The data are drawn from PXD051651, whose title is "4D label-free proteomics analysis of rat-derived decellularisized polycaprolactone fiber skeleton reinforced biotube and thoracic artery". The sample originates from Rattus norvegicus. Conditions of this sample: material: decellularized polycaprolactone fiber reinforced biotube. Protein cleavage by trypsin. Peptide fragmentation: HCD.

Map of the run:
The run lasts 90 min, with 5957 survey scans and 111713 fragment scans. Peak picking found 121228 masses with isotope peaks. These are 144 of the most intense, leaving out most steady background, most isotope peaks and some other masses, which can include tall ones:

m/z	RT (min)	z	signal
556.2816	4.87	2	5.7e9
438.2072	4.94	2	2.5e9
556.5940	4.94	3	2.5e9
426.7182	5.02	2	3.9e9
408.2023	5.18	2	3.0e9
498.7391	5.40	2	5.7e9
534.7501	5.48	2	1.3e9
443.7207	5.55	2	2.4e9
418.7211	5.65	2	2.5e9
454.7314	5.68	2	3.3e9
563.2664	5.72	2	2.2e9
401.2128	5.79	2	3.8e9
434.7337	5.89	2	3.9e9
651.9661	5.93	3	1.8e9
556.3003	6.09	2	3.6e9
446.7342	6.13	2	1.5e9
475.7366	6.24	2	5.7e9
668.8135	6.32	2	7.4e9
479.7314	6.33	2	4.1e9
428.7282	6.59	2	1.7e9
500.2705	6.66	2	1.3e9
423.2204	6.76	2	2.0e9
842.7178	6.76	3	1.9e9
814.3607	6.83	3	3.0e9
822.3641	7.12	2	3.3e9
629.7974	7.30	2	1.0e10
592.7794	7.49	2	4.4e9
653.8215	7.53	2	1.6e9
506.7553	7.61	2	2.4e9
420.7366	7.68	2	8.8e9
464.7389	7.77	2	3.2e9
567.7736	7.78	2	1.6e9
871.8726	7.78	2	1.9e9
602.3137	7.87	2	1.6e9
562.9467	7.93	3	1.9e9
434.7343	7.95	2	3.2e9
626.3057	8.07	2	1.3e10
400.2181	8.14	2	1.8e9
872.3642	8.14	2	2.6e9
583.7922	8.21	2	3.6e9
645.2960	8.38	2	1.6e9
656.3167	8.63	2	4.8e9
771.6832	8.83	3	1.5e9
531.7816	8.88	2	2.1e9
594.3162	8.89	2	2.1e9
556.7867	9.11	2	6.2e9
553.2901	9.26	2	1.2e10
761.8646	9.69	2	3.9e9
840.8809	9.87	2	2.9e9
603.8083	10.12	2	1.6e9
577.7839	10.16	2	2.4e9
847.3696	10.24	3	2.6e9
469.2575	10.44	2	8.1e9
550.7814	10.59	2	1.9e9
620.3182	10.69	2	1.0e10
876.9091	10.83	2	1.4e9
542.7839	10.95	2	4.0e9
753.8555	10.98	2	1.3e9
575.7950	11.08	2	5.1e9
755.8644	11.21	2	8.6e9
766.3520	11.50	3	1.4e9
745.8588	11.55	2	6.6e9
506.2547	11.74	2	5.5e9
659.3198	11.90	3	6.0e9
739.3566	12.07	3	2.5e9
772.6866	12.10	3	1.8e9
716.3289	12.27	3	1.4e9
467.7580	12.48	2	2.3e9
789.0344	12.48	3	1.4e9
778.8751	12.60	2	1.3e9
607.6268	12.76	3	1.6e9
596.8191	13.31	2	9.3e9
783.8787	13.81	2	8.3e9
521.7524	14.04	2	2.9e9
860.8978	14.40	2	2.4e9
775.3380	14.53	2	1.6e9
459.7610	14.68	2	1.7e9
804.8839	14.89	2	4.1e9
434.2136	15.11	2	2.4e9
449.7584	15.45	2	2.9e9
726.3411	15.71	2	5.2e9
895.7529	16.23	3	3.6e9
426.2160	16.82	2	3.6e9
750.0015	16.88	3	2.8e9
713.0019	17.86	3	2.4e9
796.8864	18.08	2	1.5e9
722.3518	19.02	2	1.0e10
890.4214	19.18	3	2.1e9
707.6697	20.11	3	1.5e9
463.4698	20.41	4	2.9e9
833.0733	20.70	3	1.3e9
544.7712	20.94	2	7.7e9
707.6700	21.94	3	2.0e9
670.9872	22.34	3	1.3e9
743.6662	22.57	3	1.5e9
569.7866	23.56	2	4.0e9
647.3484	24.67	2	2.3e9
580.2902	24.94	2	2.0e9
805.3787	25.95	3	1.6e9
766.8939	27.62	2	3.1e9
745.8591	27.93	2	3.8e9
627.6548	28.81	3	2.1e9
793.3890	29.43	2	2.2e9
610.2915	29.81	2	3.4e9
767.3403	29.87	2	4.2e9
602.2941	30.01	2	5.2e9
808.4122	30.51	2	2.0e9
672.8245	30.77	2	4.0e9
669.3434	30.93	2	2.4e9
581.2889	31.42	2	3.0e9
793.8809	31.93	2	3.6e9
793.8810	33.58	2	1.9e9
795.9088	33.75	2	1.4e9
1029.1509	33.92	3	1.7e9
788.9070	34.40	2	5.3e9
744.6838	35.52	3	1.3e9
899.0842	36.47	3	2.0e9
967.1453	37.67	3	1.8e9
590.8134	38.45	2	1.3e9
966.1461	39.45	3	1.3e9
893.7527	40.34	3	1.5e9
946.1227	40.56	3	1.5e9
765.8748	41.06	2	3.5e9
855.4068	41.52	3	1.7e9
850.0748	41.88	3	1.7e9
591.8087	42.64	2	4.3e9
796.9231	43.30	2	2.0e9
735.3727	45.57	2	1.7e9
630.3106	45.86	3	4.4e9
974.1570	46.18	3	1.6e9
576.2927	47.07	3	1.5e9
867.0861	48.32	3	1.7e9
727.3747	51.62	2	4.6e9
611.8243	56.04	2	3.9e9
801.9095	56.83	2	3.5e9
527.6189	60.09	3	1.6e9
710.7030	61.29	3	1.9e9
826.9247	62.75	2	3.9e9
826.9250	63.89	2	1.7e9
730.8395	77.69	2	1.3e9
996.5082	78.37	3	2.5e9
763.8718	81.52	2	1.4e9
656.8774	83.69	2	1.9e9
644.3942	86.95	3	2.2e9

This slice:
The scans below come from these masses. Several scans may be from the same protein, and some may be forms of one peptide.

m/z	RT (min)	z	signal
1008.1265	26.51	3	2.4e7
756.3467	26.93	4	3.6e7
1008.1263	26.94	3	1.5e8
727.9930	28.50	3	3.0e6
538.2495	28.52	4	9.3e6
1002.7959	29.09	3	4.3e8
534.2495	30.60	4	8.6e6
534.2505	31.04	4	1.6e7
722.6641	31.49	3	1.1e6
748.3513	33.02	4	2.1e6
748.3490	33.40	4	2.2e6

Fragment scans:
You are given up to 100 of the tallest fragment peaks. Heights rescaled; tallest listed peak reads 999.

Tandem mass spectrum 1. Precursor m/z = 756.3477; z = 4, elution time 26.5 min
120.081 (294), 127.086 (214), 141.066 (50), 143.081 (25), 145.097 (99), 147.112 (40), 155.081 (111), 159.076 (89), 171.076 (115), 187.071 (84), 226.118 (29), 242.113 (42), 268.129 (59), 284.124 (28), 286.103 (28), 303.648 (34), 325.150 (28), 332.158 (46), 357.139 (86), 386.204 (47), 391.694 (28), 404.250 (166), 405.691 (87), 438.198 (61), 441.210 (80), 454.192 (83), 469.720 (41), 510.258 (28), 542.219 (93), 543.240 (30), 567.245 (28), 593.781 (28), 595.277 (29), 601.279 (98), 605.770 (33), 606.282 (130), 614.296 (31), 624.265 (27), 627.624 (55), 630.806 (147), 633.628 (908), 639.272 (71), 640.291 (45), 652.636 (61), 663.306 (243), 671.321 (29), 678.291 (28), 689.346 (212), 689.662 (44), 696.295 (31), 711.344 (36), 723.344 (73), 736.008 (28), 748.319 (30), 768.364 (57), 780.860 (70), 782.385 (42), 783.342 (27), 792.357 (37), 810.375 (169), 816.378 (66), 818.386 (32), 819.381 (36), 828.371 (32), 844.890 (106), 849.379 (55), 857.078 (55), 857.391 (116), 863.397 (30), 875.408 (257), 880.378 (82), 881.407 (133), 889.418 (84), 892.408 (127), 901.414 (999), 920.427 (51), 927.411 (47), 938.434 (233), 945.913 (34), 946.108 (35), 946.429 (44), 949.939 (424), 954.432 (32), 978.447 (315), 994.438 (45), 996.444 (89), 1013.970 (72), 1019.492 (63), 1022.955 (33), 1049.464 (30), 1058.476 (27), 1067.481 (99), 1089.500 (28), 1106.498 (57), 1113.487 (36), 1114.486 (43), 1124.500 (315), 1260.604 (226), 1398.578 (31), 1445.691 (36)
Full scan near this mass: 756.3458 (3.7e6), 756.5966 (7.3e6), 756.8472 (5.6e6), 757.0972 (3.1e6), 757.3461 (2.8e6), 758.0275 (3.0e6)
Annotated peaks: 147.112 y1+, 404.250 y4+, 689.346 y7+, 818.386 y8+, 875.408 y9+, 949.939 y20++, 633.628 y20+++, 978.447 y21++, 652.636 y21+++, 1013.970 y22++, 819.381 y27+++, 857.078 y28+++, 889.418 y29+++, 946.108 y31+++, 187.071 b2+, 357.139 b4+, 454.192 b5+, 567.245 b6+, 624.265 b7+, 792.357 b9+, 849.379 b10+, 996.444 b11+, 1067.481 b12+, 1124.500 b13+, 857.391 y9-H2O+, 614.296 y13-NH3++, 828.371 y18-NH3++, 1049.464 b12-H2O+, 1106.498 b13-H2O+, 159.076 a2+, 127.086 int GP-CO, 143.081 int P[Oxidation]G-CO, 155.081 int GP, 171.076 int P[Oxidation]G, 226.118 int GPA, 242.113 int QP[Oxidation], 268.129 int P[Oxidation]GP, 284.124 int GP[Oxidation]P[Oxidation], 286.103 int P[Oxidation]GD, 325.150 int GPP[Oxidation]G, 386.204 int AKGE, 438.198 int P[Oxidation]GPP[Oxidation]G, 542.219 int P[Oxidation]GADGQ, 543.240 int P[Oxidation]GDTGV, 120.081 imm(F)
Candidates, best first: {"GEP[Oxidation]GPP[Oxidation]GPAGFAGP[Oxidation]P[Oxidation]GADGQP[Oxidation]GAKGEP[Oxidation]GDTGVK": "35%", "none of these": "65%"}

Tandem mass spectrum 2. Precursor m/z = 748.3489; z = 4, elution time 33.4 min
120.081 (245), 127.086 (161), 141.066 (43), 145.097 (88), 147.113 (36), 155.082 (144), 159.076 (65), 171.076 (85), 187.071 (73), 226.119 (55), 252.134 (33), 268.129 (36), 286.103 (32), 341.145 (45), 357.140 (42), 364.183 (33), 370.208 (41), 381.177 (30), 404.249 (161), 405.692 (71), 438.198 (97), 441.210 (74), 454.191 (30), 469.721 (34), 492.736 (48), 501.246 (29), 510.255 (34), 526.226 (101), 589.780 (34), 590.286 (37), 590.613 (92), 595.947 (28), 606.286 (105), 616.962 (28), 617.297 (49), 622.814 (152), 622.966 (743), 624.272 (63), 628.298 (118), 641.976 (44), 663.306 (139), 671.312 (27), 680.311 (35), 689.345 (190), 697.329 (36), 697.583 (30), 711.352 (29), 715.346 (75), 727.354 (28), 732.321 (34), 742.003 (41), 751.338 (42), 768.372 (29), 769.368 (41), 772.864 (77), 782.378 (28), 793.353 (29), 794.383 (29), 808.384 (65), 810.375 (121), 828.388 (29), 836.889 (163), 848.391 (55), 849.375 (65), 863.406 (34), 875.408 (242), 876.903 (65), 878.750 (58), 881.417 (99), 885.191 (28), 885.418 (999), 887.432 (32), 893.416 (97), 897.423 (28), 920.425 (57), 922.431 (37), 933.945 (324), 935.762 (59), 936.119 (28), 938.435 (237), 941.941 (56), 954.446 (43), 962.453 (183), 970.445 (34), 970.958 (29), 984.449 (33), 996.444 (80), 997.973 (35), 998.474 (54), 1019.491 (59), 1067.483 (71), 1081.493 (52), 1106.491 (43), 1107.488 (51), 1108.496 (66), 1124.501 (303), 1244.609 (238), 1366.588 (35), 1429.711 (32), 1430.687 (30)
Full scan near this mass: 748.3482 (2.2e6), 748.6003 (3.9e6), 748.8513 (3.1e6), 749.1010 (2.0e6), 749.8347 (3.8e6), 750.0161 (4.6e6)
Annotated peaks: 147.113 y1+, 404.249 y4+, 689.345 y7+, 875.408 y9+, 1244.609 y13+, 622.814 y13++, 1429.711 y15+, 715.346 y15++, 772.864 y16++, 808.384 y17++, 836.889 y18++, 885.418 y19++, 590.613 y19+++, 933.945 y20++, 622.966 y20+++, 962.453 y21++, 641.976 y21+++, 997.973 y22++, 878.750 y29+++, 187.071 b2+, 357.140 b4+, 454.191 b5+, 624.272 b7+, 849.375 b10+, 996.444 b11+, 1067.483 b12+, 1124.501 b13+, 828.388 y18-NH3++, 876.903 y19-NH3++, 1106.491 b13-H2O+, 159.076 a2+, 127.086 int GP-CO, 155.082 int GP, 171.076 int P[Oxidation]G, 226.119 int GPA, 252.134 int GPP, 268.129 int P[Oxidation]GP, 286.103 int P[Oxidation]GD, 341.145 int PGAD, 370.208 int P[Oxidation]GAK, 381.177 int P[Oxidation]GPP[Oxidation], 438.198 int P[Oxidation]GPP[Oxidation]G, 501.246 int PAGFAG, 526.226 int PGADGQ, 120.081 imm(F), 998.474 y22++ 13C, 1107.488 b13-H2O+ 13C, 1108.496 b13-H2O+ 13C2
Candidates, best first: {"GEP[Oxidation]GPP[Oxidation]GPAGFAGPPGADGQP[Oxidation]GAKGEP[Oxidation]GDTGVK": "60%", "none of these": "40%"}

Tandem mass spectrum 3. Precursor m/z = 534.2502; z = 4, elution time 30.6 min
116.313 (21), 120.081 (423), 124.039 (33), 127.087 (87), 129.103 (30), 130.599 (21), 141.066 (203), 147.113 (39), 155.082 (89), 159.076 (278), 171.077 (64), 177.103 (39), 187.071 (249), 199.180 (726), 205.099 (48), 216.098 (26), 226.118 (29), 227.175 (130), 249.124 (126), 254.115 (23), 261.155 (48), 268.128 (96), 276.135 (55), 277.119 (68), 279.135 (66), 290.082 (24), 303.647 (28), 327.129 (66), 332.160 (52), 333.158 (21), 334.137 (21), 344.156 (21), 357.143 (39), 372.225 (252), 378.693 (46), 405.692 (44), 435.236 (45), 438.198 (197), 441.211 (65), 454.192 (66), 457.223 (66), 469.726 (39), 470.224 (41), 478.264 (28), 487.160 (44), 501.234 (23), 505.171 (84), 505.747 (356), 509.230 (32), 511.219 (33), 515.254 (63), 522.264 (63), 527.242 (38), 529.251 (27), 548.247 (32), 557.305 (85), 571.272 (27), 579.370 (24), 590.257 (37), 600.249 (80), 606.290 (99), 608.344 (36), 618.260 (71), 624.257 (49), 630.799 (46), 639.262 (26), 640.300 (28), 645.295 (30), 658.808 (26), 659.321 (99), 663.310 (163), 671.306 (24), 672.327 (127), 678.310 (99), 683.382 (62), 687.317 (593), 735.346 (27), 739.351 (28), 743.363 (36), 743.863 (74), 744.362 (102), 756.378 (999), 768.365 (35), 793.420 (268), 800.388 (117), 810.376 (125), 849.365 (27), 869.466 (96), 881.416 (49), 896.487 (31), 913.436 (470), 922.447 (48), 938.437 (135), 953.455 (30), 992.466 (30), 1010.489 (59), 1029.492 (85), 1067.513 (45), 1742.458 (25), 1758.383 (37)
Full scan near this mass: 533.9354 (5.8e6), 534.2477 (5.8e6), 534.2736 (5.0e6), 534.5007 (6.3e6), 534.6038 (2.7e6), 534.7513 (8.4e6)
Annotated peaks: 147.113 y1+, 372.225 y4+, 557.305 y6+, 672.327 y7+, 743.363 y8+, 800.388 y9+, 913.436 y10+, 457.223 y10++, 1010.489 y11+, 505.747 y11++, 1067.513 y12+, 187.071 b2+, 357.143 b4+, 454.192 b5+, 624.257 b7+, 849.365 b10+, 129.103 y1-H2O+, 992.466 y11-H2O+, 663.310 y15-NH3++, 159.076 a2+, 226.118 int GPA, 268.128 int P[Oxidation]GP, 276.135 int AGF, 333.158 int GFAG, 438.198 int P[Oxidation]GPP[Oxidation]G, 120.081 imm(F)
Candidates, best first: {"GEP[Oxidation]GPP[Oxidation]GPAGFAGPP[Oxidation]GADGQPGAK": "65%", "none of these": "35%"}

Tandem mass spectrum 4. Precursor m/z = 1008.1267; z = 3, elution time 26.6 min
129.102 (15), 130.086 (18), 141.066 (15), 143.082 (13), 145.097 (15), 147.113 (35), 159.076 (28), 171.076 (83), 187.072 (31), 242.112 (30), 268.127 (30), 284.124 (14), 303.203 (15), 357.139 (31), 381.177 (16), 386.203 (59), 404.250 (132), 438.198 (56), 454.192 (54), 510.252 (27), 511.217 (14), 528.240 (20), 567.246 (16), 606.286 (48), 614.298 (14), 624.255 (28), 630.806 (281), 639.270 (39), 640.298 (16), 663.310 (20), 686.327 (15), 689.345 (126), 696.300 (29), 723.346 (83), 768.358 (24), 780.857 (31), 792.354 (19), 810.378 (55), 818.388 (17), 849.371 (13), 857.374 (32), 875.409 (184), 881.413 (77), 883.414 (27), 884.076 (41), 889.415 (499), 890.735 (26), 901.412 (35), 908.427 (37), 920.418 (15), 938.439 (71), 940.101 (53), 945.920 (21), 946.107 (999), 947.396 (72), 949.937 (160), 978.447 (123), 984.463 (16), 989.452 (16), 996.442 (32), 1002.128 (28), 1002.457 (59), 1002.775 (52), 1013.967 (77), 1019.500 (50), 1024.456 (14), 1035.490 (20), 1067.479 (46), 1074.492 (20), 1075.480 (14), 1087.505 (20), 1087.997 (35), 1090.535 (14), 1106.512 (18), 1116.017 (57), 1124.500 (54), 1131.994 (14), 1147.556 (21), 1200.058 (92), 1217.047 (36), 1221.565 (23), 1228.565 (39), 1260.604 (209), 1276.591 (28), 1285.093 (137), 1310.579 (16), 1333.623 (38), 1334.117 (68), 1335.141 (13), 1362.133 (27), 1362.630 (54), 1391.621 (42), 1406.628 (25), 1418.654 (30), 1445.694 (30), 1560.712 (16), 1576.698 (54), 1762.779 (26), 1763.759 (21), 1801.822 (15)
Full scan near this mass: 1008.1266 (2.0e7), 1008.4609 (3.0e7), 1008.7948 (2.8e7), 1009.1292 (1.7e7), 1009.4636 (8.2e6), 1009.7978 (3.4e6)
Annotated peaks: 147.113 y1+, 303.203 y3+, 404.250 y4+, 689.345 y7+, 818.388 y8+, 875.409 y9+, 949.937 y20++, 978.447 y21++, 1013.967 y22++, 1087.505 y23++, 1116.017 y24++, 1200.058 y26++, 1228.565 y27++, 1285.093 y28++, 1333.623 y29++, 1362.133 y30++, 908.427 y30+++, 1418.654 y31++, 946.107 y31+++, 187.072 b2+, 357.139 b4+, 454.192 b5+, 567.246 b6+, 624.255 b7+, 792.354 b9+, 849.371 b10+, 996.442 b11+, 1067.479 b12+, 1124.500 b13+, 1074.492 b24++, 129.102 y1-H2O+, 130.086 y1-NH3+, 614.298 y13-NH3++, 1276.591 y28-NH3++, 159.076 a2+, 1002.128 precursor-H2O+++, 1002.457 precursor-NH3+++, 242.112 int AGP[Oxidation], 268.127 int P[Oxidation]GP, 284.124 int GP[Oxidation]P[Oxidation], 381.177 int P[Oxidation]GPP[Oxidation], 386.203 int AKGE, 438.198 int P[Oxidation]GPP[Oxidation]G, 1087.997 y23++ 13C, 1334.117 y29++ 13C, 1362.630 y30++ 13C
Candidates, best first: {"GEP[Oxidation]GPP[Oxidation]GPAGFAGP[Oxidation]P[Oxidation]GADGQP[Oxidation]GAKGEP[Oxidation]GDTGVK": "70%", "none of these": "30%"}

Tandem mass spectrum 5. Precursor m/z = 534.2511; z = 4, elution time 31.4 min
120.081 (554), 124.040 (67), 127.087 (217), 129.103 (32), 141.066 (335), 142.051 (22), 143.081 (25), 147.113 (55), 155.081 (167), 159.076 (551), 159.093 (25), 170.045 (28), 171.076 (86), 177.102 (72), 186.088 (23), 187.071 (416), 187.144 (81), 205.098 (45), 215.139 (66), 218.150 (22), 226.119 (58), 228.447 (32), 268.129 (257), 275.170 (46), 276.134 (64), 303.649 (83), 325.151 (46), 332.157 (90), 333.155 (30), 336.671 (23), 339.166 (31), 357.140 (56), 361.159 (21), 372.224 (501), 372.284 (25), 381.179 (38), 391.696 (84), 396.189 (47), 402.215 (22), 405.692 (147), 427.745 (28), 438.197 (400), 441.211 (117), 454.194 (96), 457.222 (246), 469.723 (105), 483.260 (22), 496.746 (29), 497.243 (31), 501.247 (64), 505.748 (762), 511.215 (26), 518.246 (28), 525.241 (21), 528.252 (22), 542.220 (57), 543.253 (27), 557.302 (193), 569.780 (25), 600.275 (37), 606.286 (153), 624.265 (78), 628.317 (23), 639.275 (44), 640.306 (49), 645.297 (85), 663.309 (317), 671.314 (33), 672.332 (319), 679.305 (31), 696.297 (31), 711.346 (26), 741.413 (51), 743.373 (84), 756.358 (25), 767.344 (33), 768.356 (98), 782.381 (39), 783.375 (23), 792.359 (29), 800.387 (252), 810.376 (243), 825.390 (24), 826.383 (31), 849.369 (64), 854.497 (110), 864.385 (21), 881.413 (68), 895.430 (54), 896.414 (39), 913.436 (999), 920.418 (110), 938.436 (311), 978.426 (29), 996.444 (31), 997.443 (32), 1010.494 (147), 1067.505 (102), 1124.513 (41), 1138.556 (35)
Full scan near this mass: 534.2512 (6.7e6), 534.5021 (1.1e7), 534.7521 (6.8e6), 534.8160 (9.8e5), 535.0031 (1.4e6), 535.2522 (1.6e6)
Annotated peaks: 147.113 y1+, 218.150 y2+, 275.170 y3+, 372.224 y4+, 557.302 y6+, 672.332 y7+, 336.671 y7++, 743.373 y8+, 800.387 y9+, 913.436 y10+, 457.222 y10++, 1010.494 y11+, 505.748 y11++, 1067.505 y12+, 1138.556 y13+, 569.780 y13++, 187.071 b2+, 357.140 b4+, 454.194 b5+, 624.265 b7+, 792.359 b9+, 849.369 b10+, 996.444 b11+, 1124.513 b13+, 129.103 y1-H2O+, 483.260 y5-NH3+, 782.381 y9-H2O+, 783.375 y9-NH3+, 391.696 y9-H2O++, 895.430 y10-H2O+, 896.414 y10-NH3+, 496.746 y11-H2O++, 497.243 y11-NH3++, 663.309 y15-NH3++, 978.426 b11-H2O+, 159.076 a2+, 127.087 int GP-CO, 143.081 int P[Oxidation]G-CO, 155.081 int GP, 171.076 int P[Oxidation]G, 177.102 int GF-CO, 186.088 int GQ, 205.098 int GF, 226.119 int QP, 268.129 int P[Oxidation]GP, 276.134 int AGF, 325.151 int GPP[Oxidation]G, 333.155 int GFAG, 339.166 int P[Oxidation]GPA, 381.179 int P[Oxidation]GPP[Oxidation], 396.189 int P[Oxidation]GPAG, 438.197 int P[Oxidation]GPP[Oxidation]G, 501.247 int PAGFAG, 511.215 int PP[Oxidation]GADG, 542.220 int P[Oxidation]GADGQ, 543.253 int P[Oxidation]GPAGF, 120.081 imm(F), 997.443 b11+ 13C
Candidates, best first: {"GEP[Oxidation]GPP[Oxidation]GPAGFAGPP[Oxidation]GADGQPGAK": "70%", "none of these": "30%"}

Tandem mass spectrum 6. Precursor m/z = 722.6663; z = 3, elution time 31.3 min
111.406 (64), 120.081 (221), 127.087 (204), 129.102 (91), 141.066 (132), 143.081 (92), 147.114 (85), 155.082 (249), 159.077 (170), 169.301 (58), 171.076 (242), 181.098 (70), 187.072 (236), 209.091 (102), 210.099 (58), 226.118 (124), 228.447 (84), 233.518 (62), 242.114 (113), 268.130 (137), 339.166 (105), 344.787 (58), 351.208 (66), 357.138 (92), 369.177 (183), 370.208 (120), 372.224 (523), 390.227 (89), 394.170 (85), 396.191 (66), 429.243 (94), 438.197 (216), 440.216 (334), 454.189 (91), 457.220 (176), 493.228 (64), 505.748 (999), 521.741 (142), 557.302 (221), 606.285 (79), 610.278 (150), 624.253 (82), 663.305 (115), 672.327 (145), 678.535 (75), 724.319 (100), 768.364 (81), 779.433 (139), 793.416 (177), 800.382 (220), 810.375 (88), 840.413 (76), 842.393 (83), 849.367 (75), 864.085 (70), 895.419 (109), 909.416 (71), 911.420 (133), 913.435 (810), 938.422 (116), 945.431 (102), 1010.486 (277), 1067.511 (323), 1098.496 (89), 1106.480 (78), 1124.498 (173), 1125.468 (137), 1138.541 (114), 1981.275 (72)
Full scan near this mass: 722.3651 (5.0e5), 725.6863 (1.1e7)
Annotated peaks: 147.114 y1+, 372.224 y4+, 557.302 y6+, 672.327 y7+, 800.382 y9+, 913.435 y10+, 457.220 y10++, 1010.486 y11+, 505.748 y11++, 1067.511 y12+, 1138.541 y13+, 187.072 b2+, 357.138 b4+, 129.102 y1-H2O+, 895.419 y10-H2O+, 663.305 y15-NH3++, 159.077 a2+, 127.087 int GP-CO, 143.081 int P[Oxidation]G-CO, 155.082 int GP, 171.076 int P[Oxidation]G, 226.118 int QP, 242.114 int GP[Oxidation]A, 268.130 int GPP[Oxidation], 339.166 int AGPP[Oxidation], 454.189 int P[Oxidation]GP[Oxidation]P[Oxidation]G, 120.081 imm(F)
Candidates, best first: {"GEP[Oxidation]GP[Oxidation]P[Oxidation]GP[Oxidation]AGFAGPP[Oxidation]GADGQPGAK": "35%", "none of these": "65%"}

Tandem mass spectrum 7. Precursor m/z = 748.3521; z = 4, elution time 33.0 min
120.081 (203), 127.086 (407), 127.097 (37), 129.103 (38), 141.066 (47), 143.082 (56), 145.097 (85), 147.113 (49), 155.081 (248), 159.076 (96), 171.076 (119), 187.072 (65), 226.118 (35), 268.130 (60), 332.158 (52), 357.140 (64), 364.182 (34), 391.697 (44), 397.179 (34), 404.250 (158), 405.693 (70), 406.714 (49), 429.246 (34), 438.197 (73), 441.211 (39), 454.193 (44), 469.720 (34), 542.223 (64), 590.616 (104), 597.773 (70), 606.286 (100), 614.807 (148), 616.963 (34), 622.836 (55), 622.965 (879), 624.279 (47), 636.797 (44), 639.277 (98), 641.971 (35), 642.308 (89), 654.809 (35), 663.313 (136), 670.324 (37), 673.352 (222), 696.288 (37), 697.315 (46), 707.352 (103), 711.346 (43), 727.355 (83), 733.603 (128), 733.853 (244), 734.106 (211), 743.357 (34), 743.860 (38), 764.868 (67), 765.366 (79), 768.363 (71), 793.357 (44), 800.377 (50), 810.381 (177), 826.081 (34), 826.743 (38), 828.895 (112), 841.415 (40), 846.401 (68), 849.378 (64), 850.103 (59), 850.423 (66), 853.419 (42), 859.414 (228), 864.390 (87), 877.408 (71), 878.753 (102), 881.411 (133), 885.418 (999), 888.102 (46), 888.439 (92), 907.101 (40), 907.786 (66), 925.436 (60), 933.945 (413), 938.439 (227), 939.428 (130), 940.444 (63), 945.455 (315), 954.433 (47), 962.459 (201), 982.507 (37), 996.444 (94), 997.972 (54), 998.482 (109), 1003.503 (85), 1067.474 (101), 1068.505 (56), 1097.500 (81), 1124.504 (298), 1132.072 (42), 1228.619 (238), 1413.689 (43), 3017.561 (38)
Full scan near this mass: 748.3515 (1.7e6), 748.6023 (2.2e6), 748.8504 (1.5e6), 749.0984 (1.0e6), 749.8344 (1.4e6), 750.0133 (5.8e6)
Annotated peaks: 147.113 y1+, 404.250 y4+, 673.352 y7+, 859.414 y9+, 1228.619 y13+, 614.807 y13++, 1413.689 y15+, 707.352 y15++, 764.868 y16++, 800.377 y17++, 828.895 y18++, 885.418 y19++, 590.616 y19+++, 933.945 y20++, 622.965 y20+++, 962.459 y21++, 641.971 y21+++, 997.972 y22++, 846.401 y28+++, 878.753 y29+++, 187.072 b2+, 357.140 b4+, 454.193 b5+, 849.378 b10+, 996.444 b11+, 1067.474 b12+, 1124.504 b13+, 129.103 y1-H2O+, 841.415 y9-H2O+, 670.324 y14-NH3++, 925.436 y20-NH3++, 159.076 a2+, 127.086 int GP-CO, 143.082 int P[Oxidation]G-CO, 155.081 int GP, 171.076 int P[Oxidation]G, 226.118 int GPA, 268.130 int P[Oxidation]GP, 438.197 int P[Oxidation]GPP[Oxidation]G, 542.223 int P[Oxidation]GADGQ, 120.081 imm(F), 765.366 y16++ 13C
Candidates, best first: {"GEP[Oxidation]GPP[Oxidation]GPAGFAGPP[Oxidation]GADGQP[Oxidation]GAKGEPGDTGVK": "70%", "none of these": "30%"}

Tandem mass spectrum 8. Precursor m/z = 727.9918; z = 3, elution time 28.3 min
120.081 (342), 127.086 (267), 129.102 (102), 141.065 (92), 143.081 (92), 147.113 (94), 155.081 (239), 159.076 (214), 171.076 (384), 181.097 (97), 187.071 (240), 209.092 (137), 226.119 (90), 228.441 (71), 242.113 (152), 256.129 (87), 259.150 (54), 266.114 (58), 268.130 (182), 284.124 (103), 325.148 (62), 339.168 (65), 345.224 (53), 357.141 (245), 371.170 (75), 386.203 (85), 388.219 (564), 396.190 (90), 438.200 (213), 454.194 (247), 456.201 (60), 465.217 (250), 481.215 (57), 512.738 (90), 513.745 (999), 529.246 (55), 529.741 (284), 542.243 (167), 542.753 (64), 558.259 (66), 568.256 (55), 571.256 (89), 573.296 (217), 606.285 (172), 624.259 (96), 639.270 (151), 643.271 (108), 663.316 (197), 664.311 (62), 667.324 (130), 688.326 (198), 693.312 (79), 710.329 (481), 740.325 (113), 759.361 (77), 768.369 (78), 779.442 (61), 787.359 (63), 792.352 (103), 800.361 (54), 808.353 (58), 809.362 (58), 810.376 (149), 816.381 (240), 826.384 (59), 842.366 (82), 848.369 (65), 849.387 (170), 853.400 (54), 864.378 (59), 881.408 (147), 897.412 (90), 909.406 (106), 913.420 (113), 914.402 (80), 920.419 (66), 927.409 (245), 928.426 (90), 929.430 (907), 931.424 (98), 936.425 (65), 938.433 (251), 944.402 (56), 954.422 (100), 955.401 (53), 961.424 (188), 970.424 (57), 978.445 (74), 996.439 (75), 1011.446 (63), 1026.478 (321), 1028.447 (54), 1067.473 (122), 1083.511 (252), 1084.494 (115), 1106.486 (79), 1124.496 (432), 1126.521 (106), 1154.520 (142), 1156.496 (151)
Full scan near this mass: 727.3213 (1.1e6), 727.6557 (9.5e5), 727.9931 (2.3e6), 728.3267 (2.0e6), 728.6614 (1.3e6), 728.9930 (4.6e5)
Annotated peaks: 147.113 y1+, 388.219 y4+, 573.296 y6+, 688.326 y7+, 759.361 y8+, 816.381 y9+, 929.430 y10+, 465.217 y10++, 1026.478 y11+, 513.745 y11++, 1083.511 y12+, 800.361 y18++, 913.420 y20++, 187.071 b2+, 357.141 b4+, 1028.447 b11+, 1156.496 b13+, 129.102 y1-H2O+, 848.369 y19-NH3++, 159.076 a2+, 226.119 int AGP, 242.113 int GP[Oxidation]A, 268.130 int GPP[Oxidation], 284.124 int P[Oxidation]GP[Oxidation], 325.148 int GPP[Oxidation]G, 339.168 int AGPP[Oxidation], 454.194 int P[Oxidation]GP[Oxidation]P[Oxidation]G, 120.081 imm(F)
Candidates, best first: {"GEP[Oxidation]GP[Oxidation]P[Oxidation]GP[Oxidation]AGFAGPP[Oxidation]GADGQP[Oxidation]GAK": "45%", "none of these": "55%"}

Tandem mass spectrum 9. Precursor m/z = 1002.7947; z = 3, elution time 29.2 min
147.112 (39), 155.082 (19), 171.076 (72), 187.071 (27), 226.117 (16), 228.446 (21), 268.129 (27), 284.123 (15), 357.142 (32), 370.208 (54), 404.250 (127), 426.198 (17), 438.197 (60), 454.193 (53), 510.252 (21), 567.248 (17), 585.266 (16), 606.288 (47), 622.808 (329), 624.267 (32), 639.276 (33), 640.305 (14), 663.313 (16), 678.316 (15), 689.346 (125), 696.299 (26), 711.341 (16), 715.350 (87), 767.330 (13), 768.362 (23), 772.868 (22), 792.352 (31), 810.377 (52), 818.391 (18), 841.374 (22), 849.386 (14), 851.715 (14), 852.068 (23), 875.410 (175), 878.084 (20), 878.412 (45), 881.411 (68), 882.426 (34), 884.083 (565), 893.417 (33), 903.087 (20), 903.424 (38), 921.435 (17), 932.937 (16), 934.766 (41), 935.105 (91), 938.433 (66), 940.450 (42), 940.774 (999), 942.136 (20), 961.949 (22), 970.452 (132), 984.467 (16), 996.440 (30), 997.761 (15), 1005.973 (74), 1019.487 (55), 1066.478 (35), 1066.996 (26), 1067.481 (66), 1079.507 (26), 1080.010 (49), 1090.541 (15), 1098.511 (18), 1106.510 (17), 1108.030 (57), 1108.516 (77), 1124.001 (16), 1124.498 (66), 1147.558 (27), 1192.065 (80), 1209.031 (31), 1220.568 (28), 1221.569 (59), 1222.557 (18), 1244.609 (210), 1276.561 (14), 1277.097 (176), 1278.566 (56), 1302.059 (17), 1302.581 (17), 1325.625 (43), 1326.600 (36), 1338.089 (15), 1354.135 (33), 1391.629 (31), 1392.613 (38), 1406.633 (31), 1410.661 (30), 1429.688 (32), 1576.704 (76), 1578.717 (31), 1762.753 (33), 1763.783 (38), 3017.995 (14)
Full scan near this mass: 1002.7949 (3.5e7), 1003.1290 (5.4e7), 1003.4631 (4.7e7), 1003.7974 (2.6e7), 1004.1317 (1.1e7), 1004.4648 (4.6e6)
Annotated peaks: 147.112 y1+, 404.250 y4+, 689.346 y7+, 818.391 y8+, 875.410 y9+, 1244.609 y13+, 622.808 y13++, 1429.688 y15+, 715.350 y15++, 772.868 y16++, 893.417 y19++, 970.452 y21++, 1005.973 y22++, 1079.507 y23++, 1108.030 y24++, 1192.065 y26++, 1220.568 y27++, 1277.097 y28++, 1325.625 y29++, 1354.135 y30++, 903.087 y30+++, 1410.661 y31++, 940.774 y31+++, 187.071 b2+, 357.142 b4+, 454.193 b5+, 567.248 b6+, 624.267 b7+, 792.352 b9+, 849.386 b10+, 996.440 b11+, 1067.481 b12+, 1124.498 b13+, 1221.569 b14+, 1391.629 b16+, 1762.753 b20+, 1066.478 b24++, 1302.059 b29++, 678.316 y14-NH3++, 932.937 y20-H2O++, 961.949 y21-NH3++, 426.198 a5+, 155.082 int GP, 171.076 int P[Oxidation]G, 226.117 int GPA, 268.129 int P[Oxidation]GP, 370.208 int P[Oxidation]GAK, 438.197 int P[Oxidation]GPP[Oxidation]G, 903.424 y30+++ 13C, 1080.010 y23++ 13C
Candidates, best first: {"GEP[Oxidation]GPP[Oxidation]GPAGFAGPP[Oxidation]GADGQP[Oxidation]GAKGEP[Oxidation]GDTGVK": "75%", "none of these": "25%"}

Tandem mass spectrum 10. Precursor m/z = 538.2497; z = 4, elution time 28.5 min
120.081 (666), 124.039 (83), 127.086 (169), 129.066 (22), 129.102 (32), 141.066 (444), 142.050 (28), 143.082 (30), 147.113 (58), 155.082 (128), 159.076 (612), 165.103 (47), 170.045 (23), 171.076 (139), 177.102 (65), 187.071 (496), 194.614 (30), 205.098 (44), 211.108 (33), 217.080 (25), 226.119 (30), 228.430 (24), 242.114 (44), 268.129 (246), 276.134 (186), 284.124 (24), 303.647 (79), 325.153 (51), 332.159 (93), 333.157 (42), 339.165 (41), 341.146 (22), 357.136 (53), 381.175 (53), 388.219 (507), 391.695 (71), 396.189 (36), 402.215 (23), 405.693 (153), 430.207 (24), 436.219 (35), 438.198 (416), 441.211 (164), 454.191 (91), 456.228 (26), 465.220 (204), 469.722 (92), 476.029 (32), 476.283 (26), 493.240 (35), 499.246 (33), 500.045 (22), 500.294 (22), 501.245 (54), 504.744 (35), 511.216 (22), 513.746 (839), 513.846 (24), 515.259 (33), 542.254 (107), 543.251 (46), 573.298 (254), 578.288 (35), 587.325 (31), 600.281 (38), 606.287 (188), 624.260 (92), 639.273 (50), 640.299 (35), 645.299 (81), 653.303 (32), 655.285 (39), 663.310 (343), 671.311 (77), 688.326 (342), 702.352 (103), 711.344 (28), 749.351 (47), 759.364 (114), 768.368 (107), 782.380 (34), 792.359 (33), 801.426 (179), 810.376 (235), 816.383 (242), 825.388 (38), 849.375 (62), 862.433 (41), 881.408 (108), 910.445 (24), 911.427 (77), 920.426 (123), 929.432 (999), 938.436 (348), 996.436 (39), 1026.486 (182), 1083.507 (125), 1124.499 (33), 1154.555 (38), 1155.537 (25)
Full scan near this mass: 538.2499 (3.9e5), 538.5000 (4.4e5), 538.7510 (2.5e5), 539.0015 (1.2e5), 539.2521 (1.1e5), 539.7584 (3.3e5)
Annotated peaks: 147.113 y1+, 388.219 y4+, 194.614 y4++, 573.298 y6+, 688.326 y7+, 759.364 y8+, 816.383 y9+, 929.432 y10+, 465.220 y10++, 1026.486 y11+, 513.746 y11++, 1083.507 y12+, 542.254 y12++, 1154.555 y13+, 187.071 b2+, 357.136 b4+, 454.191 b5+, 624.260 b7+, 792.359 b9+, 849.375 b10+, 996.436 b11+, 1124.499 b13+, 129.102 y1-H2O+, 499.246 y5-NH3+, 911.427 y10-H2O+, 504.744 y11-H2O++, 159.076 a2+, 127.086 int GP-CO, 129.066 int AG, 143.082 int P[Oxidation]G-CO, 155.082 int GP, 171.076 int P[Oxidation]G, 177.102 int GF-CO, 205.098 int GF, 211.108 int PP[Oxidation], 226.119 int GPA, 242.114 int QP[Oxidation], 268.129 int P[Oxidation]GP, 276.134 int AGF, 325.153 int GPP[Oxidation]G, 333.157 int GFAG, 339.165 int P[Oxidation]GPA, 381.175 int P[Oxidation]GPP[Oxidation], 396.189 int P[Oxidation]GPAG, 436.219 int PP[Oxidation]GPA, 438.198 int P[Oxidation]GPP[Oxidation]G, 493.240 int PP[Oxidation]GPAG, 501.245 int PAGFAG, 511.216 int PP[Oxidation]GADG, 120.081 imm(F)
Candidates, best first: {"GEP[Oxidation]GPP[Oxidation]GPAGFAGPP[Oxidation]GADGQP[Oxidation]GAK": "50%", "GEPGP[Oxidation]P[Oxidation]GPAGFAGPP[Oxidation]GADGQP[Oxidation]GAK": "20%", "none of these": "30%"}
The site of the modification is ambiguous.

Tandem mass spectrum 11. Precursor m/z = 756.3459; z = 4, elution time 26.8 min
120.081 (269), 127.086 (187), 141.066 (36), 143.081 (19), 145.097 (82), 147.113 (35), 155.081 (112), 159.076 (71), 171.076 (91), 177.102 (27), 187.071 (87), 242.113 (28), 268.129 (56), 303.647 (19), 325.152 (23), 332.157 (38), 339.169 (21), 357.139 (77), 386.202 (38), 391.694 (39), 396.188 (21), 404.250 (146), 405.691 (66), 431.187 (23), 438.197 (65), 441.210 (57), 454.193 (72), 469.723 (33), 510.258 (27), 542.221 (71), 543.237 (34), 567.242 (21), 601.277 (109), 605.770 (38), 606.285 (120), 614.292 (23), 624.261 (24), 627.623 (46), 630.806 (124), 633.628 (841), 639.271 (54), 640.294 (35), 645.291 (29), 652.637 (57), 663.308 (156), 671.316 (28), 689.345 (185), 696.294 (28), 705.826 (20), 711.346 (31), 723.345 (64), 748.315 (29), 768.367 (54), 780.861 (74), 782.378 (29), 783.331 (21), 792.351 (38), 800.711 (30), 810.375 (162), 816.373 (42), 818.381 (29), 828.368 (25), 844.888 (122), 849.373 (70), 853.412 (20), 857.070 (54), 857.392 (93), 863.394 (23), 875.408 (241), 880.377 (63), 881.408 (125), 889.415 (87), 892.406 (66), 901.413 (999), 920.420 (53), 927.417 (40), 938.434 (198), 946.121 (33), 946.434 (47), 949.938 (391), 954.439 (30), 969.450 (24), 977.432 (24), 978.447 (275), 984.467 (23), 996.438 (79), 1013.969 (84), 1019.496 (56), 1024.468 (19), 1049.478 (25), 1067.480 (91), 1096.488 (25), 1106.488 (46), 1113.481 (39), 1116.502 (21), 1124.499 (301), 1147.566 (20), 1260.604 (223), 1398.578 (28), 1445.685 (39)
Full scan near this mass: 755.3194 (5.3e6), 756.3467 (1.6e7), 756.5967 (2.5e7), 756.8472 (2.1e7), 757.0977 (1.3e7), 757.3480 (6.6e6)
Annotated peaks: 147.113 y1+, 404.250 y4+, 689.345 y7+, 818.381 y8+, 875.408 y9+, 949.938 y20++, 633.628 y20+++, 978.447 y21++, 652.637 y21+++, 1013.969 y22++, 857.070 y28+++, 889.415 y29+++, 187.071 b2+, 357.139 b4+, 454.193 b5+, 567.242 b6+, 624.261 b7+, 792.351 b9+, 849.373 b10+, 996.438 b11+, 1067.480 b12+, 1124.499 b13+, 857.392 y9-H2O+, 614.292 y13-NH3++, 969.450 y21-H2O++, 1106.488 b13-H2O+, 159.076 a2+, 127.086 int GP-CO, 143.081 int P[Oxidation]G-CO, 155.081 int GP, 171.076 int P[Oxidation]G, 242.113 int QP[Oxidation], 268.129 int P[Oxidation]GP, 325.152 int GPP[Oxidation]G, 386.202 int AKGE, 396.188 int P[Oxidation]GPAG, 438.197 int P[Oxidation]GPP[Oxidation]G, 542.221 int P[Oxidation]GADGQ, 543.237 int P[Oxidation]GDTGV, 120.081 imm(F)
Candidates, best first: {"GEP[Oxidation]GPP[Oxidation]GPAGFAGP[Oxidation]P[Oxidation]GADGQP[Oxidation]GAKGEP[Oxidation]GDTGVK": "40%", "none of these": "60%"}

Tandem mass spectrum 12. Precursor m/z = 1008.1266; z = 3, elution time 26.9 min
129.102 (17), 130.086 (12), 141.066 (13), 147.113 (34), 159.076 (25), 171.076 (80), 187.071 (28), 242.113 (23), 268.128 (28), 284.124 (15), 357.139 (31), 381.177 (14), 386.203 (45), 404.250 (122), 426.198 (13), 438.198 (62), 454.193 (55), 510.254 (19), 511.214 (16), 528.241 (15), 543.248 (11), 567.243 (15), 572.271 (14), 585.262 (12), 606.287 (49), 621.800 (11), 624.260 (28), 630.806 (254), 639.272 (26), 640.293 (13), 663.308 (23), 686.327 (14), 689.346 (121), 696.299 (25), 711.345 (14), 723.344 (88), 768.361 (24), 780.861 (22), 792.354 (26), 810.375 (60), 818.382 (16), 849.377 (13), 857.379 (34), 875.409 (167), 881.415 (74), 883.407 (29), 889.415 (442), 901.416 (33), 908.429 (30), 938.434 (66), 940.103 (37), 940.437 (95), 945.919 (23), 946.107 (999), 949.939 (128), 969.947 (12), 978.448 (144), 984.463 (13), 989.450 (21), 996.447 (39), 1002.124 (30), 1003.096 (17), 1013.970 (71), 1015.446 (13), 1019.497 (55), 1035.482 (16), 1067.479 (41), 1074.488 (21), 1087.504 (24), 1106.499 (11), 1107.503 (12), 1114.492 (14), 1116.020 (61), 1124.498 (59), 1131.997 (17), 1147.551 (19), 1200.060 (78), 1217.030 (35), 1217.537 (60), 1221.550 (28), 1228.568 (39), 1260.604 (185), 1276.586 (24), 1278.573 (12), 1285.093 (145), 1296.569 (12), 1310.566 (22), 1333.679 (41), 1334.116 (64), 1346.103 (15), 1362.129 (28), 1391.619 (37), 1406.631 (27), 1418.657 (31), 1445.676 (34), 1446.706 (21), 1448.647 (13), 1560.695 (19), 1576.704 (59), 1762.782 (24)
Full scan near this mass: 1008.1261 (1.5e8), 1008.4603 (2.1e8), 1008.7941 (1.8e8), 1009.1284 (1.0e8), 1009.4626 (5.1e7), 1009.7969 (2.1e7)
Annotated peaks: 147.113 y1+, 404.250 y4+, 689.346 y7+, 818.382 y8+, 875.409 y9+, 949.939 y20++, 978.448 y21++, 1013.970 y22++, 1087.504 y23++, 1116.020 y24++, 1200.060 y26++, 1228.568 y27++, 1285.093 y28++, 1362.129 y30++, 1418.657 y31++, 946.107 y31+++, 187.071 b2+, 357.139 b4+, 454.193 b5+, 567.243 b6+, 624.260 b7+, 792.354 b9+, 849.377 b10+, 996.447 b11+, 1067.479 b12+, 1124.498 b13+, 1074.488 b24++, 129.102 y1-H2O+, 130.086 y1-NH3+, 969.947 y21-NH3++, 1107.503 y24-NH3++, 1276.586 y28-NH3++, 1106.499 b13-H2O+, 159.076 a2+, 426.198 a5+, 1002.124 precursor-H2O+++, 242.113 int AGP[Oxidation], 268.128 int P[Oxidation]GP, 284.124 int GP[Oxidation]P[Oxidation], 381.177 int P[Oxidation]GPP[Oxidation], 386.203 int AKGE, 438.198 int P[Oxidation]GPP[Oxidation]G
Candidates, best first: {"GEP[Oxidation]GPP[Oxidation]GPAGFAGP[Oxidation]P[Oxidation]GADGQP[Oxidation]GAKGEP[Oxidation]GDTGVK": "70%", "none of these": "30%"}

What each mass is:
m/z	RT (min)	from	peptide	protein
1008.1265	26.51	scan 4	GEP[Oxidation]GPP[Oxidation]GPAGFAGP[Oxidation]P[Oxidation]GADGQP[Oxidation]GAKGEP[Oxidation]GDTGVK (uncertain)	Col1a1, if the peptide is right
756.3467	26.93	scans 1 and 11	GEP[Oxidation]GPP[Oxidation]GPAGFAGP[Oxidation]P[Oxidation]GADGQP[Oxidation]GAKGEP[Oxidation]GDTGVK (only a guess)	Col1a1, if the peptide is right
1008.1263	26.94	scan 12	GEP[Oxidation]GPP[Oxidation]GPAGFAGP[Oxidation]P[Oxidation]GADGQP[Oxidation]GAKGEP[Oxidation]GDTGVK (uncertain)	Col1a1, if the peptide is right
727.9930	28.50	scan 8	GEP[Oxidation]GP[Oxidation]P[Oxidation]GP[Oxidation]AGFAGPP[Oxidation]GADGQP[Oxidation]GAK (only a guess)	Col1a1, if the peptide is right
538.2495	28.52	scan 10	GEP[Oxidation]GPP[Oxidation]GPAGFAGPP[Oxidation]GADGQP[Oxidation]GAK (uncertain)	Col1a1, if the peptide is right
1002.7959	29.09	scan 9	GEP[Oxidation]GPP[Oxidation]GPAGFAGPP[Oxidation]GADGQP[Oxidation]GAKGEP[Oxidation]GDTGVK (uncertain)	Col1a1, if the peptide is right
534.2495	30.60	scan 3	GEP[Oxidation]GPP[Oxidation]GPAGFAGPP[Oxidation]GADGQPGAK (uncertain)	Col1a1, if the peptide is right
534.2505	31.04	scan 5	GEP[Oxidation]GPP[Oxidation]GPAGFAGPP[Oxidation]GADGQPGAK (uncertain)	Col1a1, if the peptide is right
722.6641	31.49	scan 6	GEP[Oxidation]GP[Oxidation]P[Oxidation]GP[Oxidation]AGFAGPP[Oxidation]GADGQPGAK (only a guess)	Col1a1, if the peptide is right
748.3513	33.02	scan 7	GEP[Oxidation]GPP[Oxidation]GPAGFAGPP[Oxidation]GADGQP[Oxidation]GAKGEPGDTGVK (uncertain)	Col1a1, if the peptide is right
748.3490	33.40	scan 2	GEP[Oxidation]GPP[Oxidation]GPAGFAGPPGADGQP[Oxidation]GAKGEP[Oxidation]GDTGVK (uncertain)	Col1a1, if the peptide is right